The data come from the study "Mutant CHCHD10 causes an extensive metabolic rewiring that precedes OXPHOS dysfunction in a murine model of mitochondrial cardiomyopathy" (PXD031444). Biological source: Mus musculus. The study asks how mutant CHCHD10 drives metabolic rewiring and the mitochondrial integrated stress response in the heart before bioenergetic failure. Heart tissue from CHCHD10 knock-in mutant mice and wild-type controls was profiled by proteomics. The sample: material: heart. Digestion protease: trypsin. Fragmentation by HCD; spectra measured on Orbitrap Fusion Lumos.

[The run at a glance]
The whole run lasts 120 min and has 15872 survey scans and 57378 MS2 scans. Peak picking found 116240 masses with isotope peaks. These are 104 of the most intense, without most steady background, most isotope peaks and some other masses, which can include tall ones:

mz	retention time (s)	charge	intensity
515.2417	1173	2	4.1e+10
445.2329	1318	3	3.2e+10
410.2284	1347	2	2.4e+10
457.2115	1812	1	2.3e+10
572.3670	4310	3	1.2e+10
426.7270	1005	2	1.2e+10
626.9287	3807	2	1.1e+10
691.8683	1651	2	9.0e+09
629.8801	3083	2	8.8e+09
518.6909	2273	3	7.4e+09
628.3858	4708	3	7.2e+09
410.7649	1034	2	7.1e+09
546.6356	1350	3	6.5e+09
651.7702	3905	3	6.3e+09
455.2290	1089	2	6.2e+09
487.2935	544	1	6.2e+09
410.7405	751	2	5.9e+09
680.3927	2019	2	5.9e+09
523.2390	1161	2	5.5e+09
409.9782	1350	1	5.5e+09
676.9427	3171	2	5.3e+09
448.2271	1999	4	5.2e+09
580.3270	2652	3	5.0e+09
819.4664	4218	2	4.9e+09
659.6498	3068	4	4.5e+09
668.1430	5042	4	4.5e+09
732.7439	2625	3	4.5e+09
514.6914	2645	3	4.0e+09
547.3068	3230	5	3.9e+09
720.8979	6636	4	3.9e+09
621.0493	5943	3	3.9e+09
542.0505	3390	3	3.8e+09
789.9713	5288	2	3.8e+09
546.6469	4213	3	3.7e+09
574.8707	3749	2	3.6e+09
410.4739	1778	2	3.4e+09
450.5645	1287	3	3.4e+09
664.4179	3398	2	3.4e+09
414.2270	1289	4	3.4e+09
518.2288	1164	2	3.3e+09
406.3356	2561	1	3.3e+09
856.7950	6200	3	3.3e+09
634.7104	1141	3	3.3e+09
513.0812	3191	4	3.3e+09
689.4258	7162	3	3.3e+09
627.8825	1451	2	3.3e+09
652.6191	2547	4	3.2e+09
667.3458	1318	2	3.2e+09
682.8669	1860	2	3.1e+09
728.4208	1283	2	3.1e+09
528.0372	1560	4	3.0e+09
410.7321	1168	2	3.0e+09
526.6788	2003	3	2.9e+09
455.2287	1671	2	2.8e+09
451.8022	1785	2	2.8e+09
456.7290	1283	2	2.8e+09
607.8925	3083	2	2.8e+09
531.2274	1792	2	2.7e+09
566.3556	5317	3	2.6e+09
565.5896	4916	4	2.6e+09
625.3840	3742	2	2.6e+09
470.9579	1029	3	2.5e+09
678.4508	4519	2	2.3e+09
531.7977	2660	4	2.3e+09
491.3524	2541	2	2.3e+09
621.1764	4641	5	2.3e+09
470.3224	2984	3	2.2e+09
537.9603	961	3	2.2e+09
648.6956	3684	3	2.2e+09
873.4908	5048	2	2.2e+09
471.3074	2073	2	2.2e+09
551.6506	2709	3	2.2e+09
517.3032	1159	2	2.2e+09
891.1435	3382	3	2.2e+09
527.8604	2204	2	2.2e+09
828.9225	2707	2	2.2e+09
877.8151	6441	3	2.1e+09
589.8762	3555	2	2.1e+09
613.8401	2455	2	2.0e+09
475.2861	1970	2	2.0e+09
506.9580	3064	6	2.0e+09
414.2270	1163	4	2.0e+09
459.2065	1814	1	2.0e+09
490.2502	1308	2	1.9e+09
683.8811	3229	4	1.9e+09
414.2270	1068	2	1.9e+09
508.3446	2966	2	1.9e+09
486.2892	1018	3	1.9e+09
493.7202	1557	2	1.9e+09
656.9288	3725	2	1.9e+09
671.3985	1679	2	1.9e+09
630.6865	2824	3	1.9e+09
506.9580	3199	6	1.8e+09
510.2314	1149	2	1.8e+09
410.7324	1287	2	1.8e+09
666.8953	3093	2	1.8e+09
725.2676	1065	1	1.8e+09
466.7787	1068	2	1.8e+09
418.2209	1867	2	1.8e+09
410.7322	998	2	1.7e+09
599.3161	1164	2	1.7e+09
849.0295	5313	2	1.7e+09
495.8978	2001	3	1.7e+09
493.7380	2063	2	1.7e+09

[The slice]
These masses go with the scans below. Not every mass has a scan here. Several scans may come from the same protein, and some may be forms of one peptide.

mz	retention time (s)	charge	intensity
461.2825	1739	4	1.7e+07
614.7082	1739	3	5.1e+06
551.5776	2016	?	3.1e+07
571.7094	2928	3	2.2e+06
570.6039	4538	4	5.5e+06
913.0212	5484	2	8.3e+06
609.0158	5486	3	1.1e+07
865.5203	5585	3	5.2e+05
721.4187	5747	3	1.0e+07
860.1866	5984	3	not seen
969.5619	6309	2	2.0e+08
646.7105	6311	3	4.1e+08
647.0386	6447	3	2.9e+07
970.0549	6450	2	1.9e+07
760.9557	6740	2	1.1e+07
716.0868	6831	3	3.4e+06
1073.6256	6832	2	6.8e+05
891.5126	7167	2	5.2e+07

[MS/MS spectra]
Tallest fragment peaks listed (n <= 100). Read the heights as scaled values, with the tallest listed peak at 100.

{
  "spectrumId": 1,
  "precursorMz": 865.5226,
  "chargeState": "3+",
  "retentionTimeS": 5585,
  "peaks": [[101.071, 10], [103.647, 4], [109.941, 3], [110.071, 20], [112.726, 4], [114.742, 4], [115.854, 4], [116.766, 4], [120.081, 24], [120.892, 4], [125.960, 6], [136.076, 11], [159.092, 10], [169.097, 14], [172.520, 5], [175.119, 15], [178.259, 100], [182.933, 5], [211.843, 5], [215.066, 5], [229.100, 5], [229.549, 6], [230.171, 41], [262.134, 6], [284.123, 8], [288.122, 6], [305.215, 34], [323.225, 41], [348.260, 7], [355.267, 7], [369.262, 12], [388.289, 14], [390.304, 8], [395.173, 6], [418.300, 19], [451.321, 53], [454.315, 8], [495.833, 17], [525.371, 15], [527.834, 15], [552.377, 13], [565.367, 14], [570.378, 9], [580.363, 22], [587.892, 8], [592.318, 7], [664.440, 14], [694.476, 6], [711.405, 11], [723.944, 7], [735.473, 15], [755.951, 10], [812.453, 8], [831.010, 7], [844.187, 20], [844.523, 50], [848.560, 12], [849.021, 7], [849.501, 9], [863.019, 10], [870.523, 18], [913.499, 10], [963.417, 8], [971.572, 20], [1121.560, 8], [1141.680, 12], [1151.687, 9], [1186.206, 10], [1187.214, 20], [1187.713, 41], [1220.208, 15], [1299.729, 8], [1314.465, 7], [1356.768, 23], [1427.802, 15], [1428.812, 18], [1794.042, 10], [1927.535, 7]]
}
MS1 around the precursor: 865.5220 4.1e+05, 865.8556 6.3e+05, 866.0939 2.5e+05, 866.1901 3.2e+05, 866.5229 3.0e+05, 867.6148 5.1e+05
Identified fragments: [(101.071, "Imm-Q"), (175.119, "y1"), (305.215, "intact tag"), (369.262, "b1++"), (454.315, "b3++"), (527.834, "b4++"), (755.951, "b10++"), (844.187, "parent-CH4SO+++"), (844.523, "parent-CH4SO+++ M+1"), (863.019, "b12++"), (870.523, "y7"), (971.572, "y8"), (1141.680, "y10"), (1356.768, "y13"), (1427.802, "y14"), (1428.812, "y14 M+1"), (1794.042, "y18-CH4SO")]
Best hit: (+304.21)-K(+304.21)LGM(+15.99)IAGGTGITPMLQLIR
Assignment confidence: fairly confident, 90%
From: NADH-cytochrome b5 reductase 1 (Cyb5r1, Q9DB73)

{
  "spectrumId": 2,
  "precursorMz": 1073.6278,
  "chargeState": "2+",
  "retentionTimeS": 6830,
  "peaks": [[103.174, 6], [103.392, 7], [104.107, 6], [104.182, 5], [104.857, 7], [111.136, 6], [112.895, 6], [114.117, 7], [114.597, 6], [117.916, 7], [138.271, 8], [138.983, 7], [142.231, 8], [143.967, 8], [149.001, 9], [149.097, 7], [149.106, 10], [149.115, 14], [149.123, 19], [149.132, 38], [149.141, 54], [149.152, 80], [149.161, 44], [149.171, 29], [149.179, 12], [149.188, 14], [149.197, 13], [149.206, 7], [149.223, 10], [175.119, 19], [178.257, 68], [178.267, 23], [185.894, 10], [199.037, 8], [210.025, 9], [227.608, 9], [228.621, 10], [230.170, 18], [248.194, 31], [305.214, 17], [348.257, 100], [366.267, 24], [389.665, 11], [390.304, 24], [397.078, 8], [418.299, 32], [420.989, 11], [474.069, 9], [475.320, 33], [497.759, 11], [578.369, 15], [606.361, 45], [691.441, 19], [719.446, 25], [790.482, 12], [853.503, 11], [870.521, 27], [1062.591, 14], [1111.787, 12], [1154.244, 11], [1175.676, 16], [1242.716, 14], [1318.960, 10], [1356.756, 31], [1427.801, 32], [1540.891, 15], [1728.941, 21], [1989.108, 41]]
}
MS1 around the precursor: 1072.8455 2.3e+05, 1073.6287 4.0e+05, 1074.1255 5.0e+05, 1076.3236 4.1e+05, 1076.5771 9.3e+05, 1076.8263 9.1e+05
Compared with scan 1, the neutral mass is about 448.30 Da lighter. The peaks in common include scan 1's y1, y7, y13 and y14.
Identified fragments: [(175.119, "y1"), (305.214, "intact tag"), (390.304, "a1"), (418.299, "b1"), (475.320, "b2"), (578.369, "a3"), (606.361, "b3"), (719.446, "b4"), (790.482, "b5"), (853.503, "y7-NH3"), (870.521, "y7"), (1062.591, "b9"), (1175.676, "b10"), (1242.716, "y11"), (1356.756, "y13"), (1427.801, "y14"), (1540.891, "y15"), (1728.941, "y17")]
Best hit: (+304.21)-LGMIAGGTGITPMLQLIR
Assignment confidence: confident, 99%
From: NADH-cytochrome b5 reductase 1 (Cyb5r1, Q9DB73) (or a close relative)

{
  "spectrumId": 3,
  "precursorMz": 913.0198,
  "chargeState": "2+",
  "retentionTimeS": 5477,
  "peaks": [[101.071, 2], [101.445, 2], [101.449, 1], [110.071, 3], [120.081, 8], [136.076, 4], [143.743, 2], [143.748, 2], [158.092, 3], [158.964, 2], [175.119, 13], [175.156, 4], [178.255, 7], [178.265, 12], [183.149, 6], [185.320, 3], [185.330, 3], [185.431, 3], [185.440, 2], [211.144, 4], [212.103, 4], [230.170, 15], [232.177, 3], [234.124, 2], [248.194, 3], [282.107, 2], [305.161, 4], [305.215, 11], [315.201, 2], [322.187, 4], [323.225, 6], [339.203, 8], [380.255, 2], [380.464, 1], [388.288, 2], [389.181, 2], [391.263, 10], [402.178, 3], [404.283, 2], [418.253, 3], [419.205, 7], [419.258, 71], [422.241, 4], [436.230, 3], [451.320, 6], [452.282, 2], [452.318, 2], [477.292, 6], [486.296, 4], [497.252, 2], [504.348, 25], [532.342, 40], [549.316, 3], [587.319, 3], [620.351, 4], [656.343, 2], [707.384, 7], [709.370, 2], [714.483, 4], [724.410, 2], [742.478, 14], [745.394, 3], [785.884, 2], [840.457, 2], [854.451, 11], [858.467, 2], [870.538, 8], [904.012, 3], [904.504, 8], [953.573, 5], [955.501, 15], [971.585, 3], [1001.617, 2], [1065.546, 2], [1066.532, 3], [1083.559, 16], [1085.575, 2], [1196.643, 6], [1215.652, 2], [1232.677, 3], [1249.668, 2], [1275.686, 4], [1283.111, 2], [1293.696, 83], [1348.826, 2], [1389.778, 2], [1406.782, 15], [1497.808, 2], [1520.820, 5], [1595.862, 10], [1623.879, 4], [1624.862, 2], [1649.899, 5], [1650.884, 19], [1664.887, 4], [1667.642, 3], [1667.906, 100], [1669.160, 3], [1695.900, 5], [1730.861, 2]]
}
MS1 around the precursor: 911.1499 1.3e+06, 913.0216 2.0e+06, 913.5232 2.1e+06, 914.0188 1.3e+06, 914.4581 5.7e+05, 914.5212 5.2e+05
Identified fragments: [(101.071, "Imm-Q"), (120.081, "Imm-F"), (158.092, "y1-NH3"), (175.119, "y1"), (183.149, "int LP-CO"), (211.144, "int LP"), (305.161, "y2-NH3"), (305.215, "intact tag"), (322.187, "y2"), (339.203, "int PIQ"), (391.263, "a1"), (419.205, "y3-NH3"), (419.258, "b1"), (436.230, "y3"), (504.348, "a2"), (532.342, "b2"), (549.316, "y4"), (587.319, "int PIQTF"), (620.351, "y5"), (707.384, "y6"), (714.483, "a4"), (742.478, "b4"), (854.451, "y7"), (870.538, "b5"), (904.012, "parent-H2O++"), (904.504, "parent-NH3++"), (953.573, "b6-H2O"), (955.501, "y8"), (971.585, "b6"), (1065.546, "y9-H2O"), (1066.532, "y9-NH3"), (1083.559, "y9"), (1196.643, "y10"), (1275.686, "y11-H2O"), (1293.696, "y11"), (1406.782, "y12")]
Best hit: (+304.21)-NLPIQTFSALNFR
Assignment confidence: confident, 99%
From: Desmin (Des, P31001)

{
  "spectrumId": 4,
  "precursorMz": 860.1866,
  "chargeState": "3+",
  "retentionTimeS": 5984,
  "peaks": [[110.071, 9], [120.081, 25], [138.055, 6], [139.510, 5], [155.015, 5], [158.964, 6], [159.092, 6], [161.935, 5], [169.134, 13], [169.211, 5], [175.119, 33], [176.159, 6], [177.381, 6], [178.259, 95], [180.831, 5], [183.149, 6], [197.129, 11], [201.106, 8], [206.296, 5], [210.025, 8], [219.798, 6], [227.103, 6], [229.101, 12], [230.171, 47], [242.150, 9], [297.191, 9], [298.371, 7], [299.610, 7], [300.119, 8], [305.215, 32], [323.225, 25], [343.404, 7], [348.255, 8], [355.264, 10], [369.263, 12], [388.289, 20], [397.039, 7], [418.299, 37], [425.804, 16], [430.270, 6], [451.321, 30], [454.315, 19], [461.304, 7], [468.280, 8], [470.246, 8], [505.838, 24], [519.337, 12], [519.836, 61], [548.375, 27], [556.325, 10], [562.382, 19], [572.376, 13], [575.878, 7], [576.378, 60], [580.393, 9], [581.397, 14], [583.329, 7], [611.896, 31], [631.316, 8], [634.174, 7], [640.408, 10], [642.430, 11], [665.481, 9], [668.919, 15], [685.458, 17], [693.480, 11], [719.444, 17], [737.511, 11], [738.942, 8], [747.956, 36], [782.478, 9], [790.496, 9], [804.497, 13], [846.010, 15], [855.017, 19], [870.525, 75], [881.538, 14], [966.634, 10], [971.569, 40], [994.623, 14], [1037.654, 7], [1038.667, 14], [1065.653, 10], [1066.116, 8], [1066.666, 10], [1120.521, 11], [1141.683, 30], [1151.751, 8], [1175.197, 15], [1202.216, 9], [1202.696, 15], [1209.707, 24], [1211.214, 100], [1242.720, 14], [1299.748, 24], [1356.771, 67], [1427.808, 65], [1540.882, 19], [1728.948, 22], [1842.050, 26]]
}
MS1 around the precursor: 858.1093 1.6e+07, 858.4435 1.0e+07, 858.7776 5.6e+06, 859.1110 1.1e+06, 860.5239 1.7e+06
Relative to scan 1, this peptide measures about 16.01 Da lighter. Shared peaks include that scan's b1++, b3++, y1, y7, y8, y10, y13 and y14. Moved by the same mass, divided by the ion's charge: scan 1's b4++ to 519.836, b10++ to 747.956, b12++ to 855.017.
Identified fragments: [(175.119, "y1"), (201.106, "int PM-CO"), (229.101, "int PM"), (242.150, "int LQ"), (305.215, "intact tag"), (369.263, "b1++"), (425.804, "b2++"), (454.315, "b3++"), (470.246, "int PMLQ"), (519.836, "b4++"), (576.378, "b5++"), (583.329, "int PMLQL"), (611.896, "b6++"), (640.408, "b7++"), (642.430, "y5"), (668.919, "b8++"), (719.444, "b9++"), (737.511, "b1"), (738.942, "b10-H2O++"), (747.956, "b10++"), (804.497, "b11++"), (846.010, "b12-H2O++"), (855.017, "b12++"), (870.525, "y7"), (971.569, "y8"), (1038.667, "b4"), (1141.683, "y10"), (1151.751, "b5"), (1242.720, "y11"), (1299.748, "y12"), (1356.771, "y13"), (1427.808, "y14"), (1540.882, "y15"), (1728.948, "y17"), (1842.050, "y18")]
Best hit: (+304.21)-K(+304.21)LGMIAGGTGITPMLQLIR
Assignment confidence: confident, 99%
From: NADH-cytochrome b5 reductase 1 (Cyb5r1, Q9DB73)

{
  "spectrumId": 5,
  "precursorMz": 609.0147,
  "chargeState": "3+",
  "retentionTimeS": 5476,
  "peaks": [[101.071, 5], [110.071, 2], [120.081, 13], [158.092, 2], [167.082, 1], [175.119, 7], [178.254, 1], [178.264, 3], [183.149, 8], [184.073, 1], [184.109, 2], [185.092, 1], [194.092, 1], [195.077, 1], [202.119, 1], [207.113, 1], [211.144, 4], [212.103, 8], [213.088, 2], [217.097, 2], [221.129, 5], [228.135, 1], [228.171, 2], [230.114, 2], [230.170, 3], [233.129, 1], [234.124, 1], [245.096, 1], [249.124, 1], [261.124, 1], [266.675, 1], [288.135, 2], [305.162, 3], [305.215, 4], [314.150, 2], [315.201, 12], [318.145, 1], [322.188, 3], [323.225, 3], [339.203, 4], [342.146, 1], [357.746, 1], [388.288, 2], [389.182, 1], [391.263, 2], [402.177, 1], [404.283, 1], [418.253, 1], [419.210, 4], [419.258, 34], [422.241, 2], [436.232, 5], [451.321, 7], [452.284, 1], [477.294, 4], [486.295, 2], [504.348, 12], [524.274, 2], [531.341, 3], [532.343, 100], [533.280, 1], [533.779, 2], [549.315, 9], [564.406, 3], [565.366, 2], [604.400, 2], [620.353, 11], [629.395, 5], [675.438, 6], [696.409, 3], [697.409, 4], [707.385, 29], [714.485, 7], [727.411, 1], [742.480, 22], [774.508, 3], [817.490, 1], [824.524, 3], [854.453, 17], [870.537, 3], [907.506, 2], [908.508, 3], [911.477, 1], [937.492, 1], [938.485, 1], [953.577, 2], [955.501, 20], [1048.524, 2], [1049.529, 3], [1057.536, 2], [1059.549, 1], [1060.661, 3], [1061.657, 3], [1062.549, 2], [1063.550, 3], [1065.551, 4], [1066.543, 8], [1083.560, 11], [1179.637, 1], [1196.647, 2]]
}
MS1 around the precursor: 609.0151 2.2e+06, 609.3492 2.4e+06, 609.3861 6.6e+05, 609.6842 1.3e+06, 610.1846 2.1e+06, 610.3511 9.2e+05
Same neutral mass as scan 3, in a different charge state and at about the same time. Recurring here: scan 3's y3, y4, y5, y6, y7, y8, y9 and y10.
Identified fragments: [(101.071, "Imm-Q"), (120.081, "Imm-F"), (158.092, "y1-NH3"), (175.119, "y1"), (183.149, "int LP-CO"), (202.119, "int QT-CO"), (211.144, "int LP"), (212.103, "int QT-H2O"), (221.129, "int TF-CO"), (228.135, "int LN"), (230.114, "int QT"), (249.124, "int TF"), (305.162, "y2-NH3"), (305.215, "intact tag"), (322.188, "y2"), (339.203, "int PIQ"), (391.263, "a1"), (419.258, "b1"), (436.232, "y3"), (504.348, "a2"), (532.343, "b2"), (533.280, "y9-H2O++"), (533.779, "y9-H2O++ M+1"), (549.315, "y4"), (620.353, "y5"), (629.395, "b3"), (707.385, "y6"), (714.485, "a4"), (742.480, "b4"), (854.453, "y7"), (870.537, "b5"), (937.492, "y8-H2O"), (953.577, "b6-H2O"), (955.501, "y8"), (1065.551, "y9-H2O"), (1066.543, "y9-NH3"), (1083.560, "y9"), (1196.647, "y10")]
Best hit: (+304.21)-NLPIQTFSALNFR
Assignment confidence: confident, 99%
From: Desmin (Des, P31001)

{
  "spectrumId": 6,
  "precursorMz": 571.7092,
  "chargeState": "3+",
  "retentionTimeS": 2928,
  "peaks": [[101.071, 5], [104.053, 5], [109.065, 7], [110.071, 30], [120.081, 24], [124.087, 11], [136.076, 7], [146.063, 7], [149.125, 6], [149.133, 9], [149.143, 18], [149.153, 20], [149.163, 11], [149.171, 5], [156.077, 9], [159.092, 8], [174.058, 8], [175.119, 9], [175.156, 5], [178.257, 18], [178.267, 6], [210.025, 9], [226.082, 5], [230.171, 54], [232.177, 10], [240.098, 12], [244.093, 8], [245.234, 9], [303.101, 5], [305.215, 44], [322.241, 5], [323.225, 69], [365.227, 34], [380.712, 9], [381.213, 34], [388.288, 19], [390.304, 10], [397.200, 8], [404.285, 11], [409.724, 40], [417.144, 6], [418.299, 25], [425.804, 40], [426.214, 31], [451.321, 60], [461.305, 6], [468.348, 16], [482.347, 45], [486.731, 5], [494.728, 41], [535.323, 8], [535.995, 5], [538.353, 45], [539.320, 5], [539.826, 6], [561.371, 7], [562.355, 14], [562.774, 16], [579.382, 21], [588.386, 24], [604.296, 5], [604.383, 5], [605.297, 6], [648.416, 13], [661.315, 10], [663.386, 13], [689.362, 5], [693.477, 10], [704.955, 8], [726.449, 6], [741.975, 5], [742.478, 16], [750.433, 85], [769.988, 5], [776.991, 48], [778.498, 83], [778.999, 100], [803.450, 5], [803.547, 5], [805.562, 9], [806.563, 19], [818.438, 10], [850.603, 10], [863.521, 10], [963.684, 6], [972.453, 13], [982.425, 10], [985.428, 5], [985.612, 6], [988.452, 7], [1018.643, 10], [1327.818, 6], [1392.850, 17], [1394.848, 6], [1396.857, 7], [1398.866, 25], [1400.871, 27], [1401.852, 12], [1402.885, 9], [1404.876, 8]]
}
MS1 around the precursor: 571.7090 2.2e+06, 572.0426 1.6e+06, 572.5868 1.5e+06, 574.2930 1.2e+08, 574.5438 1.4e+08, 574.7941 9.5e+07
Identified fragments: [(305.215, "intact tag"), (390.304, "a1"), (418.299, "b1"), (425.804, "b2++"), (451.321, "y1"), (482.347, "b3++"), (538.353, "y2"), (579.382, "b5-H2O++"), (588.386, "b5++"), (648.416, "y6++"), (750.433, "y4"), (850.603, "b2"), (863.521, "y5"), (963.684, "b3")]
Best hit: (+304.21)-LK(+304.21)IPDSK(+304.21)
Assignment confidence: confident, 98%
From: U8 snoRNA-decapping enzyme (Nudt16, Q6P3D0)

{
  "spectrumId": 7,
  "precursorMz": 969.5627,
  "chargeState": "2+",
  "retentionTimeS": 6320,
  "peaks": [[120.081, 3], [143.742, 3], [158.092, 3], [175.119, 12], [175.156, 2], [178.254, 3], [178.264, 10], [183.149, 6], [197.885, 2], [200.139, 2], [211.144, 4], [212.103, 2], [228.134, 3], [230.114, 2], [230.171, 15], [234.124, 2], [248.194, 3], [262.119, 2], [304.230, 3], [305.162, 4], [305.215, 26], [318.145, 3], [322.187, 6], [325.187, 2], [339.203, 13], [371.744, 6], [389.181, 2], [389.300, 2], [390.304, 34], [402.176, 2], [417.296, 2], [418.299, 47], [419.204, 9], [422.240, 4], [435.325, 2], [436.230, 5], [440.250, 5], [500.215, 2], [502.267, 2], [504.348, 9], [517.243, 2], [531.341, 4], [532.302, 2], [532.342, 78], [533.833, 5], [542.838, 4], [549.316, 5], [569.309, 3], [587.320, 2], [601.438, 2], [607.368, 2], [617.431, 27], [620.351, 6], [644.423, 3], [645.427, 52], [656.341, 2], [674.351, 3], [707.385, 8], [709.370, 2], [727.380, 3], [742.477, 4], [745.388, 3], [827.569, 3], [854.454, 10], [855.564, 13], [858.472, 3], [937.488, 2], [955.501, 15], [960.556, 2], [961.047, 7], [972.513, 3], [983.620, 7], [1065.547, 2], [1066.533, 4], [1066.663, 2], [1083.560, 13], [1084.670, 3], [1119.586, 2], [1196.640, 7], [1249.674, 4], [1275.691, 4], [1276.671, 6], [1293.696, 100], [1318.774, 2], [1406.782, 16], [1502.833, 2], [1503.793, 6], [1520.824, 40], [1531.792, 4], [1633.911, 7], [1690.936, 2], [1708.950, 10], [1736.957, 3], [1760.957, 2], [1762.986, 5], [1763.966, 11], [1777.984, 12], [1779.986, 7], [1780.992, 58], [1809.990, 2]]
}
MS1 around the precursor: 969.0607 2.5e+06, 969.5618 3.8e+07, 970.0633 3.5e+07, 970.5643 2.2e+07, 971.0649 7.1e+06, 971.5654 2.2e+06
Compared with scan 3, this peptide measures about 113.09 Da heavier. The peaks in common include that scan's y5, y6, y7, y8, y9, y10, y11 and y12. Shifted by that mass: scan 3's b1 to 532.342 (b2 here), b2 to 645.427 (b3 here), b4 to 855.564 (b5 here), b5 to 983.620 (b6 here), b6 to 1084.670 (b7 here).
Identified fragments: [(120.081, "Imm-F"), (158.092, "y1-NH3"), (175.119, "y1"), (183.149, "int LP-CO"), (200.139, "int NL-CO"), (211.144, "int LP"), (212.103, "int QT-H2O"), (228.134, "int NL"), (230.114, "int QT"), (234.124, "int NF-CO"), (262.119, "int NF"), (305.162, "y2-NH3"), (305.215, "intact tag"), (322.187, "y2"), (325.187, "int NLP"), (339.203, "int PIQ"), (390.304, "a1"), (418.299, "b1"), (419.204, "y3-NH3"), (436.230, "y3"), (440.250, "int PIQT"), (504.348, "a2"), (532.342, "b2"), (549.316, "y4"), (587.320, "int PIQTF"), (617.431, "a3"), (620.351, "y5"), (645.427, "b3"), (674.351, "int PIQTFS"), (707.385, "y6"), (742.477, "b4"), (827.569, "a5"), (854.454, "y7"), (855.564, "b5"), (937.488, "y8-H2O"), (955.501, "y8"), (960.556, "parent-H2O++"), (961.047, "parent-NH3++"), (983.620, "b6"), (1065.547, "y9-H2O"), (1066.533, "y9-NH3"), (1066.663, "b7-H2O"), (1083.560, "y9"), (1084.670, "b7"), (1196.640, "y10"), (1275.691, "y11-H2O"), (1276.671, "y11-NH3"), (1293.696, "y11"), (1318.774, "b9"), (1406.782, "y12"), (1503.793, "y13-NH3"), (1520.824, "y13")]
Best hit: (+304.21)-INLPIQTFSALNFR
Assignment confidence: confident, 99%
From: Desmin (Des, P31001)

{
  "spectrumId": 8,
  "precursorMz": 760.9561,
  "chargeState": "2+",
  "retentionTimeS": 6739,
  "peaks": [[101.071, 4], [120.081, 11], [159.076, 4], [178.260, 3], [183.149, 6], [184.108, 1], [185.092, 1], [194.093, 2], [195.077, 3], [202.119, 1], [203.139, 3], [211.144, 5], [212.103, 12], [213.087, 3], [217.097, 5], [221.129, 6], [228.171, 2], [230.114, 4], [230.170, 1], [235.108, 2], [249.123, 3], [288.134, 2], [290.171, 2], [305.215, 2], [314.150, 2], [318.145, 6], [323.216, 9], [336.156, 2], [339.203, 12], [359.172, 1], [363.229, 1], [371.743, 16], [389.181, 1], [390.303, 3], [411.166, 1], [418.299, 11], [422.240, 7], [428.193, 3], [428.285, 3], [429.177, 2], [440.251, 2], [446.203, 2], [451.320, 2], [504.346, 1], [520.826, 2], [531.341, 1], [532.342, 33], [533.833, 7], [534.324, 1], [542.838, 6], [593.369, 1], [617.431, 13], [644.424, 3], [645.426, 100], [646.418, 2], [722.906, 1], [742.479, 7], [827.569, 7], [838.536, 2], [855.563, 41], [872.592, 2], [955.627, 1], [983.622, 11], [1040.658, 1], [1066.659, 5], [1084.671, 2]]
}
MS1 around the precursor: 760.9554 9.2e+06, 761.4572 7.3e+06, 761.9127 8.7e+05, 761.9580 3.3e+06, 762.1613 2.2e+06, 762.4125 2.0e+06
Relative to scan 7, this peptide measures about 417.21 Da lighter. The peaks in common include that scan's b1, b2, b3, b4, b5, b6 and b7. Moved by the same mass: that scan's y5 to 203.139 (y2 here), y6 to 290.171 (y3 here).
Identified fragments: [(101.071, "Imm-Q"), (120.081, "Imm-F"), (159.076, "int SA"), (183.149, "int LP-CO"), (202.119, "int QT-CO"), (203.139, "y2"), (211.144, "int LP"), (212.103, "int QT-H2O"), (217.097, "int FS-H2O"), (221.129, "int TF-CO"), (230.114, "int QT"), (235.108, "int FS"), (249.123, "int TF"), (290.171, "y3"), (305.215, "intact tag"), (318.145, "int TFS-H2O"), (336.156, "int TFS"), (339.203, "int PIQ"), (390.303, "a1"), (418.299, "b1"), (440.251, "int PIQT"), (504.346, "a2"), (532.342, "b2"), (617.431, "a3"), (645.426, "b3"), (742.479, "b4"), (827.569, "a5"), (838.536, "b5-NH3"), (855.563, "b5"), (955.627, "a6"), (983.622, "b6"), (1066.659, "b7-H2O"), (1084.671, "b7")]
Best hit: (+304.21)-INLPIQTFSAL
Assignment confidence: confident, 99%
From: Desmin (Des, P31001)

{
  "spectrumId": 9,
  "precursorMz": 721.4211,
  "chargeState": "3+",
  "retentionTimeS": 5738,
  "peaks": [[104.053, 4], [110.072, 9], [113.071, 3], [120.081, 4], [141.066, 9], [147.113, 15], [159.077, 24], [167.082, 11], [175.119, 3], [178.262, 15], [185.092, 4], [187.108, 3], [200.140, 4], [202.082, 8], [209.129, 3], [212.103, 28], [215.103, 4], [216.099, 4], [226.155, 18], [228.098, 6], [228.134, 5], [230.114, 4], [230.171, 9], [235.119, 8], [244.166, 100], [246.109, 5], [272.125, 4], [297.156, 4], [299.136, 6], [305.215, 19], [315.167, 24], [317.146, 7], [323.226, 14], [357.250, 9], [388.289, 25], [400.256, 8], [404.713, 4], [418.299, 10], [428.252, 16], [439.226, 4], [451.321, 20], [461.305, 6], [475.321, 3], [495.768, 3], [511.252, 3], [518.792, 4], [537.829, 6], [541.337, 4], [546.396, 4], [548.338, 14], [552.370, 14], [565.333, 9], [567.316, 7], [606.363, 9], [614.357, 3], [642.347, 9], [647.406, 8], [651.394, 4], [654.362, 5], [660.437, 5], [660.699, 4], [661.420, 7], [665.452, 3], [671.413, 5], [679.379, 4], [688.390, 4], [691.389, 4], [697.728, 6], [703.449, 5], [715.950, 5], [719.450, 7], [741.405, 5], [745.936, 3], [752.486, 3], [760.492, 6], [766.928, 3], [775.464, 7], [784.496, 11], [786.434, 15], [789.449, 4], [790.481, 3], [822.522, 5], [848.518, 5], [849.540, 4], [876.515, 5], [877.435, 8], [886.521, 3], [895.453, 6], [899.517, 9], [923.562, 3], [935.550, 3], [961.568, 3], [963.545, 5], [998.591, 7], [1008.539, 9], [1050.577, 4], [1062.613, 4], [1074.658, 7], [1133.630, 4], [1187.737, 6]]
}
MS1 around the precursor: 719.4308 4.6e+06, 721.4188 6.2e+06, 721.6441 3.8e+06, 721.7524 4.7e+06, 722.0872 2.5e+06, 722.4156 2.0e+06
Compared with scan 2, the neutral mass is about 16.00 Da heavier. The peaks in common include scan 2's b1, b2, b3, b4, b5 and y1. Moved by the same mass: scan 2's y7 to 886.521.
Identified fragments: [(104.053, "Imm-M"), (175.119, "y1"), (305.215, "intact tag"), (418.299, "b1"), (475.321, "b2"), (606.363, "b3"), (719.450, "b4"), (790.481, "b5"), (822.522, "y7-CH4SO"), (886.521, "y7")]
Best hit: (+304.21)-LGMIAGGTGITPM(+15.99)LQLIR
Assignment confidence: fairly confident, 90%
From: NADH-cytochrome b5 reductase 1 (Cyb5r1, Q9DB73) (or a close relative)

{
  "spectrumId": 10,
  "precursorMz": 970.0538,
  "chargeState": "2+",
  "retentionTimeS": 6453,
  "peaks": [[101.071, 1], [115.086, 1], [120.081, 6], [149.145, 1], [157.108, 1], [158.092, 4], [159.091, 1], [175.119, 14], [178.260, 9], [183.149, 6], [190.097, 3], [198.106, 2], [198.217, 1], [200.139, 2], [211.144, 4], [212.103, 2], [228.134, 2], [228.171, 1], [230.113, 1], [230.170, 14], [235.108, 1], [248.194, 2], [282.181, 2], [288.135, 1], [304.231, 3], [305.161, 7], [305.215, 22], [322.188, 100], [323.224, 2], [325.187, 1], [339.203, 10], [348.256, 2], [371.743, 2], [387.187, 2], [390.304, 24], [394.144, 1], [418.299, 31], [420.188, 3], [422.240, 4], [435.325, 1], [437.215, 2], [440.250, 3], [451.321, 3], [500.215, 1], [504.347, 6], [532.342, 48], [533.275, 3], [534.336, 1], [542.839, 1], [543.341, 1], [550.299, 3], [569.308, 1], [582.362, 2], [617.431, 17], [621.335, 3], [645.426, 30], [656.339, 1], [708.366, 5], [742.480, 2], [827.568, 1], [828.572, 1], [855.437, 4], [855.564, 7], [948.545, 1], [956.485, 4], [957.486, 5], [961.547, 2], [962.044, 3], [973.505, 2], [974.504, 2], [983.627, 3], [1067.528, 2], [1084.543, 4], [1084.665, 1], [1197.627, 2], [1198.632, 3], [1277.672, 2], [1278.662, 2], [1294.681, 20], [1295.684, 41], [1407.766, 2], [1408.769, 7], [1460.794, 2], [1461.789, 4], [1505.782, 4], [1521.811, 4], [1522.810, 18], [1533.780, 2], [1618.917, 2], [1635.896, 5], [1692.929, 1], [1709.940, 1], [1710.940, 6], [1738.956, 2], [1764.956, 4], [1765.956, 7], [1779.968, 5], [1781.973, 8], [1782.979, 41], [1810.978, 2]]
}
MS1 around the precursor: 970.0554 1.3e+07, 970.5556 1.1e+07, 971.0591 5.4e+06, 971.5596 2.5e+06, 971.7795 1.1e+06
Against scan 7, this peptide measures about 0.98 Da heavier. Shared peaks include scan 7's b2, b3, b4, b5, b6, b7, y1 and y2. Moved by the same mass: that scan's y3 to 437.215, y4 to 550.299, y5 to 621.335, y6 to 708.366, y7 to 855.437.
Identified fragments: [(101.071, "Imm-Q"), (120.081, "Imm-F"), (157.108, "y1-H2O"), (158.092, "y1-NH3"), (175.119, "y1"), (183.149, "int LP-CO"), (200.139, "int NL-CO"), (211.144, "int LP"), (212.103, "int QT-H2O"), (228.134, "int NL"), (230.113, "int QT"), (235.108, "int FS"), (305.161, "y2-NH3"), (305.215, "intact tag"), (322.188, "y2"), (325.187, "int NLP"), (339.203, "int PIQ"), (387.187, "int SALN(+0.98)"), (390.304, "a1"), (418.299, "b1"), (420.188, "y3-NH3"), (437.215, "y3"), (440.250, "int PIQT"), (504.347, "a2"), (532.342, "b2"), (533.275, "y4-NH3"), (550.299, "y4"), (617.431, "a3"), (621.335, "y5"), (645.426, "b3"), (708.366, "y6"), (742.480, "b4"), (827.568, "a5"), (855.437, "y7"), (855.564, "b5"), (956.485, "y8"), (957.486, "y8 M+1"), (961.547, "parent-NH3++"), (962.044, "parent-NH3++ M+1"), (983.627, "b6"), (1084.543, "y9"), (1084.665, "b7"), (1197.627, "y10"), (1294.681, "y11"), (1407.766, "y12"), (1521.811, "y13")]
Best hit: (+304.21)-INLPIQTFSALN(+0.98)FR
Assignment confidence: confident, 99%
From: Desmin (Des, P31001)

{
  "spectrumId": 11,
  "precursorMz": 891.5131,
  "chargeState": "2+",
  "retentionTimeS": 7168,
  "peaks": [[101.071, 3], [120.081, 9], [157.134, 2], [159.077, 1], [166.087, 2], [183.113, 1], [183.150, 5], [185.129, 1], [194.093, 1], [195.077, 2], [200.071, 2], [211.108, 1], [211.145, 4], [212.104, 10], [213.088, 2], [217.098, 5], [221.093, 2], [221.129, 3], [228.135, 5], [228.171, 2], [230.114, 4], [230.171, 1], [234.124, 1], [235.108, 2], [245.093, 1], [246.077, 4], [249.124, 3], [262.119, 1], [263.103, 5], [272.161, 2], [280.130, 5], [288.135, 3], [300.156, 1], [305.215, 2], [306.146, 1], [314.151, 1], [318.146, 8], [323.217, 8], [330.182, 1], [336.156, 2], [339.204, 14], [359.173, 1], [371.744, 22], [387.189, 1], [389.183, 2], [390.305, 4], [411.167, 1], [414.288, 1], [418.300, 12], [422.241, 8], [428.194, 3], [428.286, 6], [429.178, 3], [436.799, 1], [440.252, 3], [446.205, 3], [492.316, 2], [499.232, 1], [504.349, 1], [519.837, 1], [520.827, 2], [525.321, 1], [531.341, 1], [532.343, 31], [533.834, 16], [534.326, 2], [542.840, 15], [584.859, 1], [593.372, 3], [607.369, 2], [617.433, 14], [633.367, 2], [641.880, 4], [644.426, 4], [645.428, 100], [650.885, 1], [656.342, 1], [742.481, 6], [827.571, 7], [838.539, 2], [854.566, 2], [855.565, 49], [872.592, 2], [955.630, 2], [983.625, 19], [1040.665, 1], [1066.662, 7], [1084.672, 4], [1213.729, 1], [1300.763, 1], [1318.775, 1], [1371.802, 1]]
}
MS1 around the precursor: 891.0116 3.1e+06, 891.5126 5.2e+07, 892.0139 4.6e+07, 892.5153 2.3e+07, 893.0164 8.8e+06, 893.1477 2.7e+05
Against scan 7, the neutral mass is about 156.10 Da lighter. Recurring here: scan 7's b1, b2, b3, b4, b5, b6, b7 and b9. Moved by the same mass: scan 7's y2 to 166.087 (y1 here), y3 to 280.130 (y2 here).
Identified fragments: [(101.071, "Imm-Q"), (120.081, "Imm-F"), (157.134, "int AL-CO"), (159.077, "int SA"), (166.087, "y1"), (183.150, "int LP-CO"), (185.129, "int AL"), (211.145, "int LP"), (212.104, "int QT-H2O"), (217.098, "int FS-H2O"), (221.129, "int TF-CO"), (228.135, "int NL"), (230.114, "int QT"), (235.108, "int FS"), (249.124, "int TF"), (262.119, "y2-H2O"), (263.103, "y2-NH3"), (272.161, "int SAL"), (280.130, "y2"), (288.135, "int FSA-H2O"), (305.215, "intact tag"), (306.146, "int FSA"), (318.146, "int TFS-H2O"), (336.156, "int TFS"), (339.204, "int PIQ"), (390.305, "a1"), (418.300, "b1"), (440.252, "int PIQT"), (504.349, "a2"), (532.343, "b2"), (617.433, "a3"), (645.428, "b3"), (742.481, "b4"), (827.571, "a5"), (838.539, "b5-NH3"), (855.565, "b5"), (955.630, "a6"), (983.625, "b6"), (1066.662, "b7-H2O"), (1084.672, "b7"), (1213.729, "b8-H2O"), (1300.763, "b9-H2O"), (1318.775, "b9"), (1371.802, "b10-H2O")]
Best hit: (+304.21)-INLPIQTFSALNF
Assignment confidence: confident, 99%
From: Desmin (Des, P31001)

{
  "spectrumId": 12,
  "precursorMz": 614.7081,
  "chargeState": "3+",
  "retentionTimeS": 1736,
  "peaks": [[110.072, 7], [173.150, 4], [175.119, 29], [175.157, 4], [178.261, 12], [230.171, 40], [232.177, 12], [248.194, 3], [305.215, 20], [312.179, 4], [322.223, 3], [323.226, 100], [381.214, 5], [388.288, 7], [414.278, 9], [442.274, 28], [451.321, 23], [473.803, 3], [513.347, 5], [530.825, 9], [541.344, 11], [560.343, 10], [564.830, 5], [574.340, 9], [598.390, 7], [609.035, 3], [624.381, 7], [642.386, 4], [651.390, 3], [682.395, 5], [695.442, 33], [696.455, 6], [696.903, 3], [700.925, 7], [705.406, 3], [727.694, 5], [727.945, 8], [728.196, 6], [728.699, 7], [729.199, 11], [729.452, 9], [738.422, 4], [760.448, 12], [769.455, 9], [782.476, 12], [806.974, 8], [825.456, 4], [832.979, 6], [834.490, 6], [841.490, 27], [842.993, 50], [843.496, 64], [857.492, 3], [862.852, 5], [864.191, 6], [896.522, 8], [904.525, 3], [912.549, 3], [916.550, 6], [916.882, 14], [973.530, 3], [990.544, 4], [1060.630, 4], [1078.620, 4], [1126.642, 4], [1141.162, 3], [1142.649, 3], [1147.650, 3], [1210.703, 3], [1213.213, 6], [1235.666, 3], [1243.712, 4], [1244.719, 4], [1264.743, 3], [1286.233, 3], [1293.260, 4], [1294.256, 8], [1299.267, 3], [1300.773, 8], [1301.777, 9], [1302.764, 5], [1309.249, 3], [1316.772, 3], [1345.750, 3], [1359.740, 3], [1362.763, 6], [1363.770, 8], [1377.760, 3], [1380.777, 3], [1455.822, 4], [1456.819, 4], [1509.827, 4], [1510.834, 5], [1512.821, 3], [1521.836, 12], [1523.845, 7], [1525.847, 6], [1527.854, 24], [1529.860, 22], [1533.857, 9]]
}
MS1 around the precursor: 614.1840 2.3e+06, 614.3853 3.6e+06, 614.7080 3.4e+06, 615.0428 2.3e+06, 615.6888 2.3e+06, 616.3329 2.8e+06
Identified fragments: [(110.072, "Imm-H"), (305.215, "intact tag"), (414.278, "a1"), (442.274, "b1"), (451.321, "y1"), (574.340, "b5++"), (598.390, "y2"), (609.035, "parent-NH3+++"), (695.442, "y3"), (700.925, "y7++"), (1244.719, "b6")]
Best hit: (+304.21)-HSGEK(+304.21)PFK(+304.21)
Assignment confidence: fairly confident, 90%
From: PR domain zinc finger protein 14 (Prdm14, E9Q3T6) (or a close relative)

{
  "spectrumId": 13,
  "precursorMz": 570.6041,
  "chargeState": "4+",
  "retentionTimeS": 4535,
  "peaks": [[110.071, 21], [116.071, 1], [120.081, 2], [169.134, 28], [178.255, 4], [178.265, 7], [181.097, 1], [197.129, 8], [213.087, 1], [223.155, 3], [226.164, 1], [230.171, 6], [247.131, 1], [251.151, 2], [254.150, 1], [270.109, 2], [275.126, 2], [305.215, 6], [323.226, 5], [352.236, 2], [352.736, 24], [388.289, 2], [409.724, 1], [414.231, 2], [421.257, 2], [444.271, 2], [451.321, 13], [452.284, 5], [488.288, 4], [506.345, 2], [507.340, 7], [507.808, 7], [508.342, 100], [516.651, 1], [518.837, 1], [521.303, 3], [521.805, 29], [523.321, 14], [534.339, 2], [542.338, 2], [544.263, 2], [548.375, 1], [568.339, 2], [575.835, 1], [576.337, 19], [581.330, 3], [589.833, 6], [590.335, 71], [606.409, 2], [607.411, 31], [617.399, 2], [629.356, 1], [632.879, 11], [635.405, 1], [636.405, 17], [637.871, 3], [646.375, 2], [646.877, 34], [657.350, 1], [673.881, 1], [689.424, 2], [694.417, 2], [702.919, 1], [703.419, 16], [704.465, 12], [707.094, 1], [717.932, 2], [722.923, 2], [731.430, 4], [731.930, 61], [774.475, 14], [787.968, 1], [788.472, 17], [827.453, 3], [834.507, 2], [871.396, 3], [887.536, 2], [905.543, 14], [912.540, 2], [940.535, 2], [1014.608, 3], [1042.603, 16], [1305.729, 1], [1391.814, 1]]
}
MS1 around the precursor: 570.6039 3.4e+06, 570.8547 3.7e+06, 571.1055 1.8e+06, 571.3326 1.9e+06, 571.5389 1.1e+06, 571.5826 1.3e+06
Identified fragments: [(110.071, "Imm-H"), (120.081, "Imm-F"), (169.134, "int PV-CO"), (197.129, "int PV"), (223.155, "int HI-CO"), (226.164, "y1++"), (247.131, "int HH-CO"), (251.151, "int HI"), (254.150, "int PVG"), (275.126, "int HH"), (305.215, "intact tag"), (352.736, "y4++"), (421.257, "int HILG"), (451.321, "y1"), (452.284, "b1"), (488.288, "b11+++"), (508.342, "y2"), (521.805, "b7++"), (523.321, "b2"), (544.263, "int PTAHH"), (581.330, "b8-H2O++"), (590.335, "b8++"), (607.411, "y3"), (636.405, "b3"), (637.871, "b9-H2O++"), (646.877, "b9++"), (657.350, "int PTAHHI"), (694.417, "b10-H2O++"), (703.419, "b10++"), (704.465, "y4"), (722.923, "b11-H2O++"), (731.930, "b11++"), (788.472, "b12++"), (834.507, "b5"), (887.536, "b6-H2O"), (905.543, "b6"), (1014.608, "a7"), (1042.603, "b7")]
Best hit: (+304.21)-FALPTAHHILGLPVGK(+304.21)
Assignment confidence: confident, 99%
From: NADH-cytochrome b5 reductase 1 (Cyb5r1, Q9DB73)

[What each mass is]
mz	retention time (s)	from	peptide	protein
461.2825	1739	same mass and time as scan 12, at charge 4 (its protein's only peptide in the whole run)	(+304.21)-HSGEK(+304.21)PFK(+304.21)	Prdm14 (or a close relative) (rests on one peptide)
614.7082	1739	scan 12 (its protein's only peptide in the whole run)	(+304.21)-HSGEK(+304.21)PFK(+304.21)	Prdm14 (or a close relative) (rests on one peptide)
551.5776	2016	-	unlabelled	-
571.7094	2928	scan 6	(+304.21)-LK(+304.21)IPDSK(+304.21)	Nudt16
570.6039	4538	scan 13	(+304.21)-FALPTAHHILGLPVGK(+304.21)	Cyb5r1
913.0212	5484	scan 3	(+304.21)-NLPIQTFSALNFR	Des
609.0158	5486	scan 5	(+304.21)-NLPIQTFSALNFR	Des
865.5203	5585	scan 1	(+304.21)-K(+304.21)LGM(+15.99)IAGGTGITPMLQLIR	Cyb5r1
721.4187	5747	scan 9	(+304.21)-LGMIAGGTGITPM(+15.99)LQLIR	Cyb5r1 (or a close relative)
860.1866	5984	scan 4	(+304.21)-K(+304.21)LGMIAGGTGITPMLQLIR	Cyb5r1
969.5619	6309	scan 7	(+304.21)-INLPIQTFSALNFR	Des
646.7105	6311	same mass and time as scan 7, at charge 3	(+304.21)-INLPIQTFSALNFR	Des
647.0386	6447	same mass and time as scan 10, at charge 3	(+304.21)-INLPIQTFSALN(+0.98)FR	Des
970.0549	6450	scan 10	(+304.21)-INLPIQTFSALN(+0.98)FR	Des
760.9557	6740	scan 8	(+304.21)-INLPIQTFSAL	Des
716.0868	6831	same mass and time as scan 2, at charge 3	(+304.21)-LGMIAGGTGITPMLQLIR	Cyb5r1 (or a close relative)
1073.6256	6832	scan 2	(+304.21)-LGMIAGGTGITPMLQLIR	Cyb5r1 (or a close relative)
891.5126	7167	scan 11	(+304.21)-INLPIQTFSALNF	Des

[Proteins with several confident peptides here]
- Scans 1, 2, 4, 9 and 13: 3 peptides of NADH-cytochrome b5 reductase 1 (Cyb5r1, Q9DB73). These scans cover residues 66-81 and 178-196 of its 305 residues. 1 of the peptides could also come from a close relative.
- Scans 3, 5, 7, 8, 10 and 11: 4 peptides of Desmin (Des, P31001). These scans cover residues 415-428 of its 469 residues.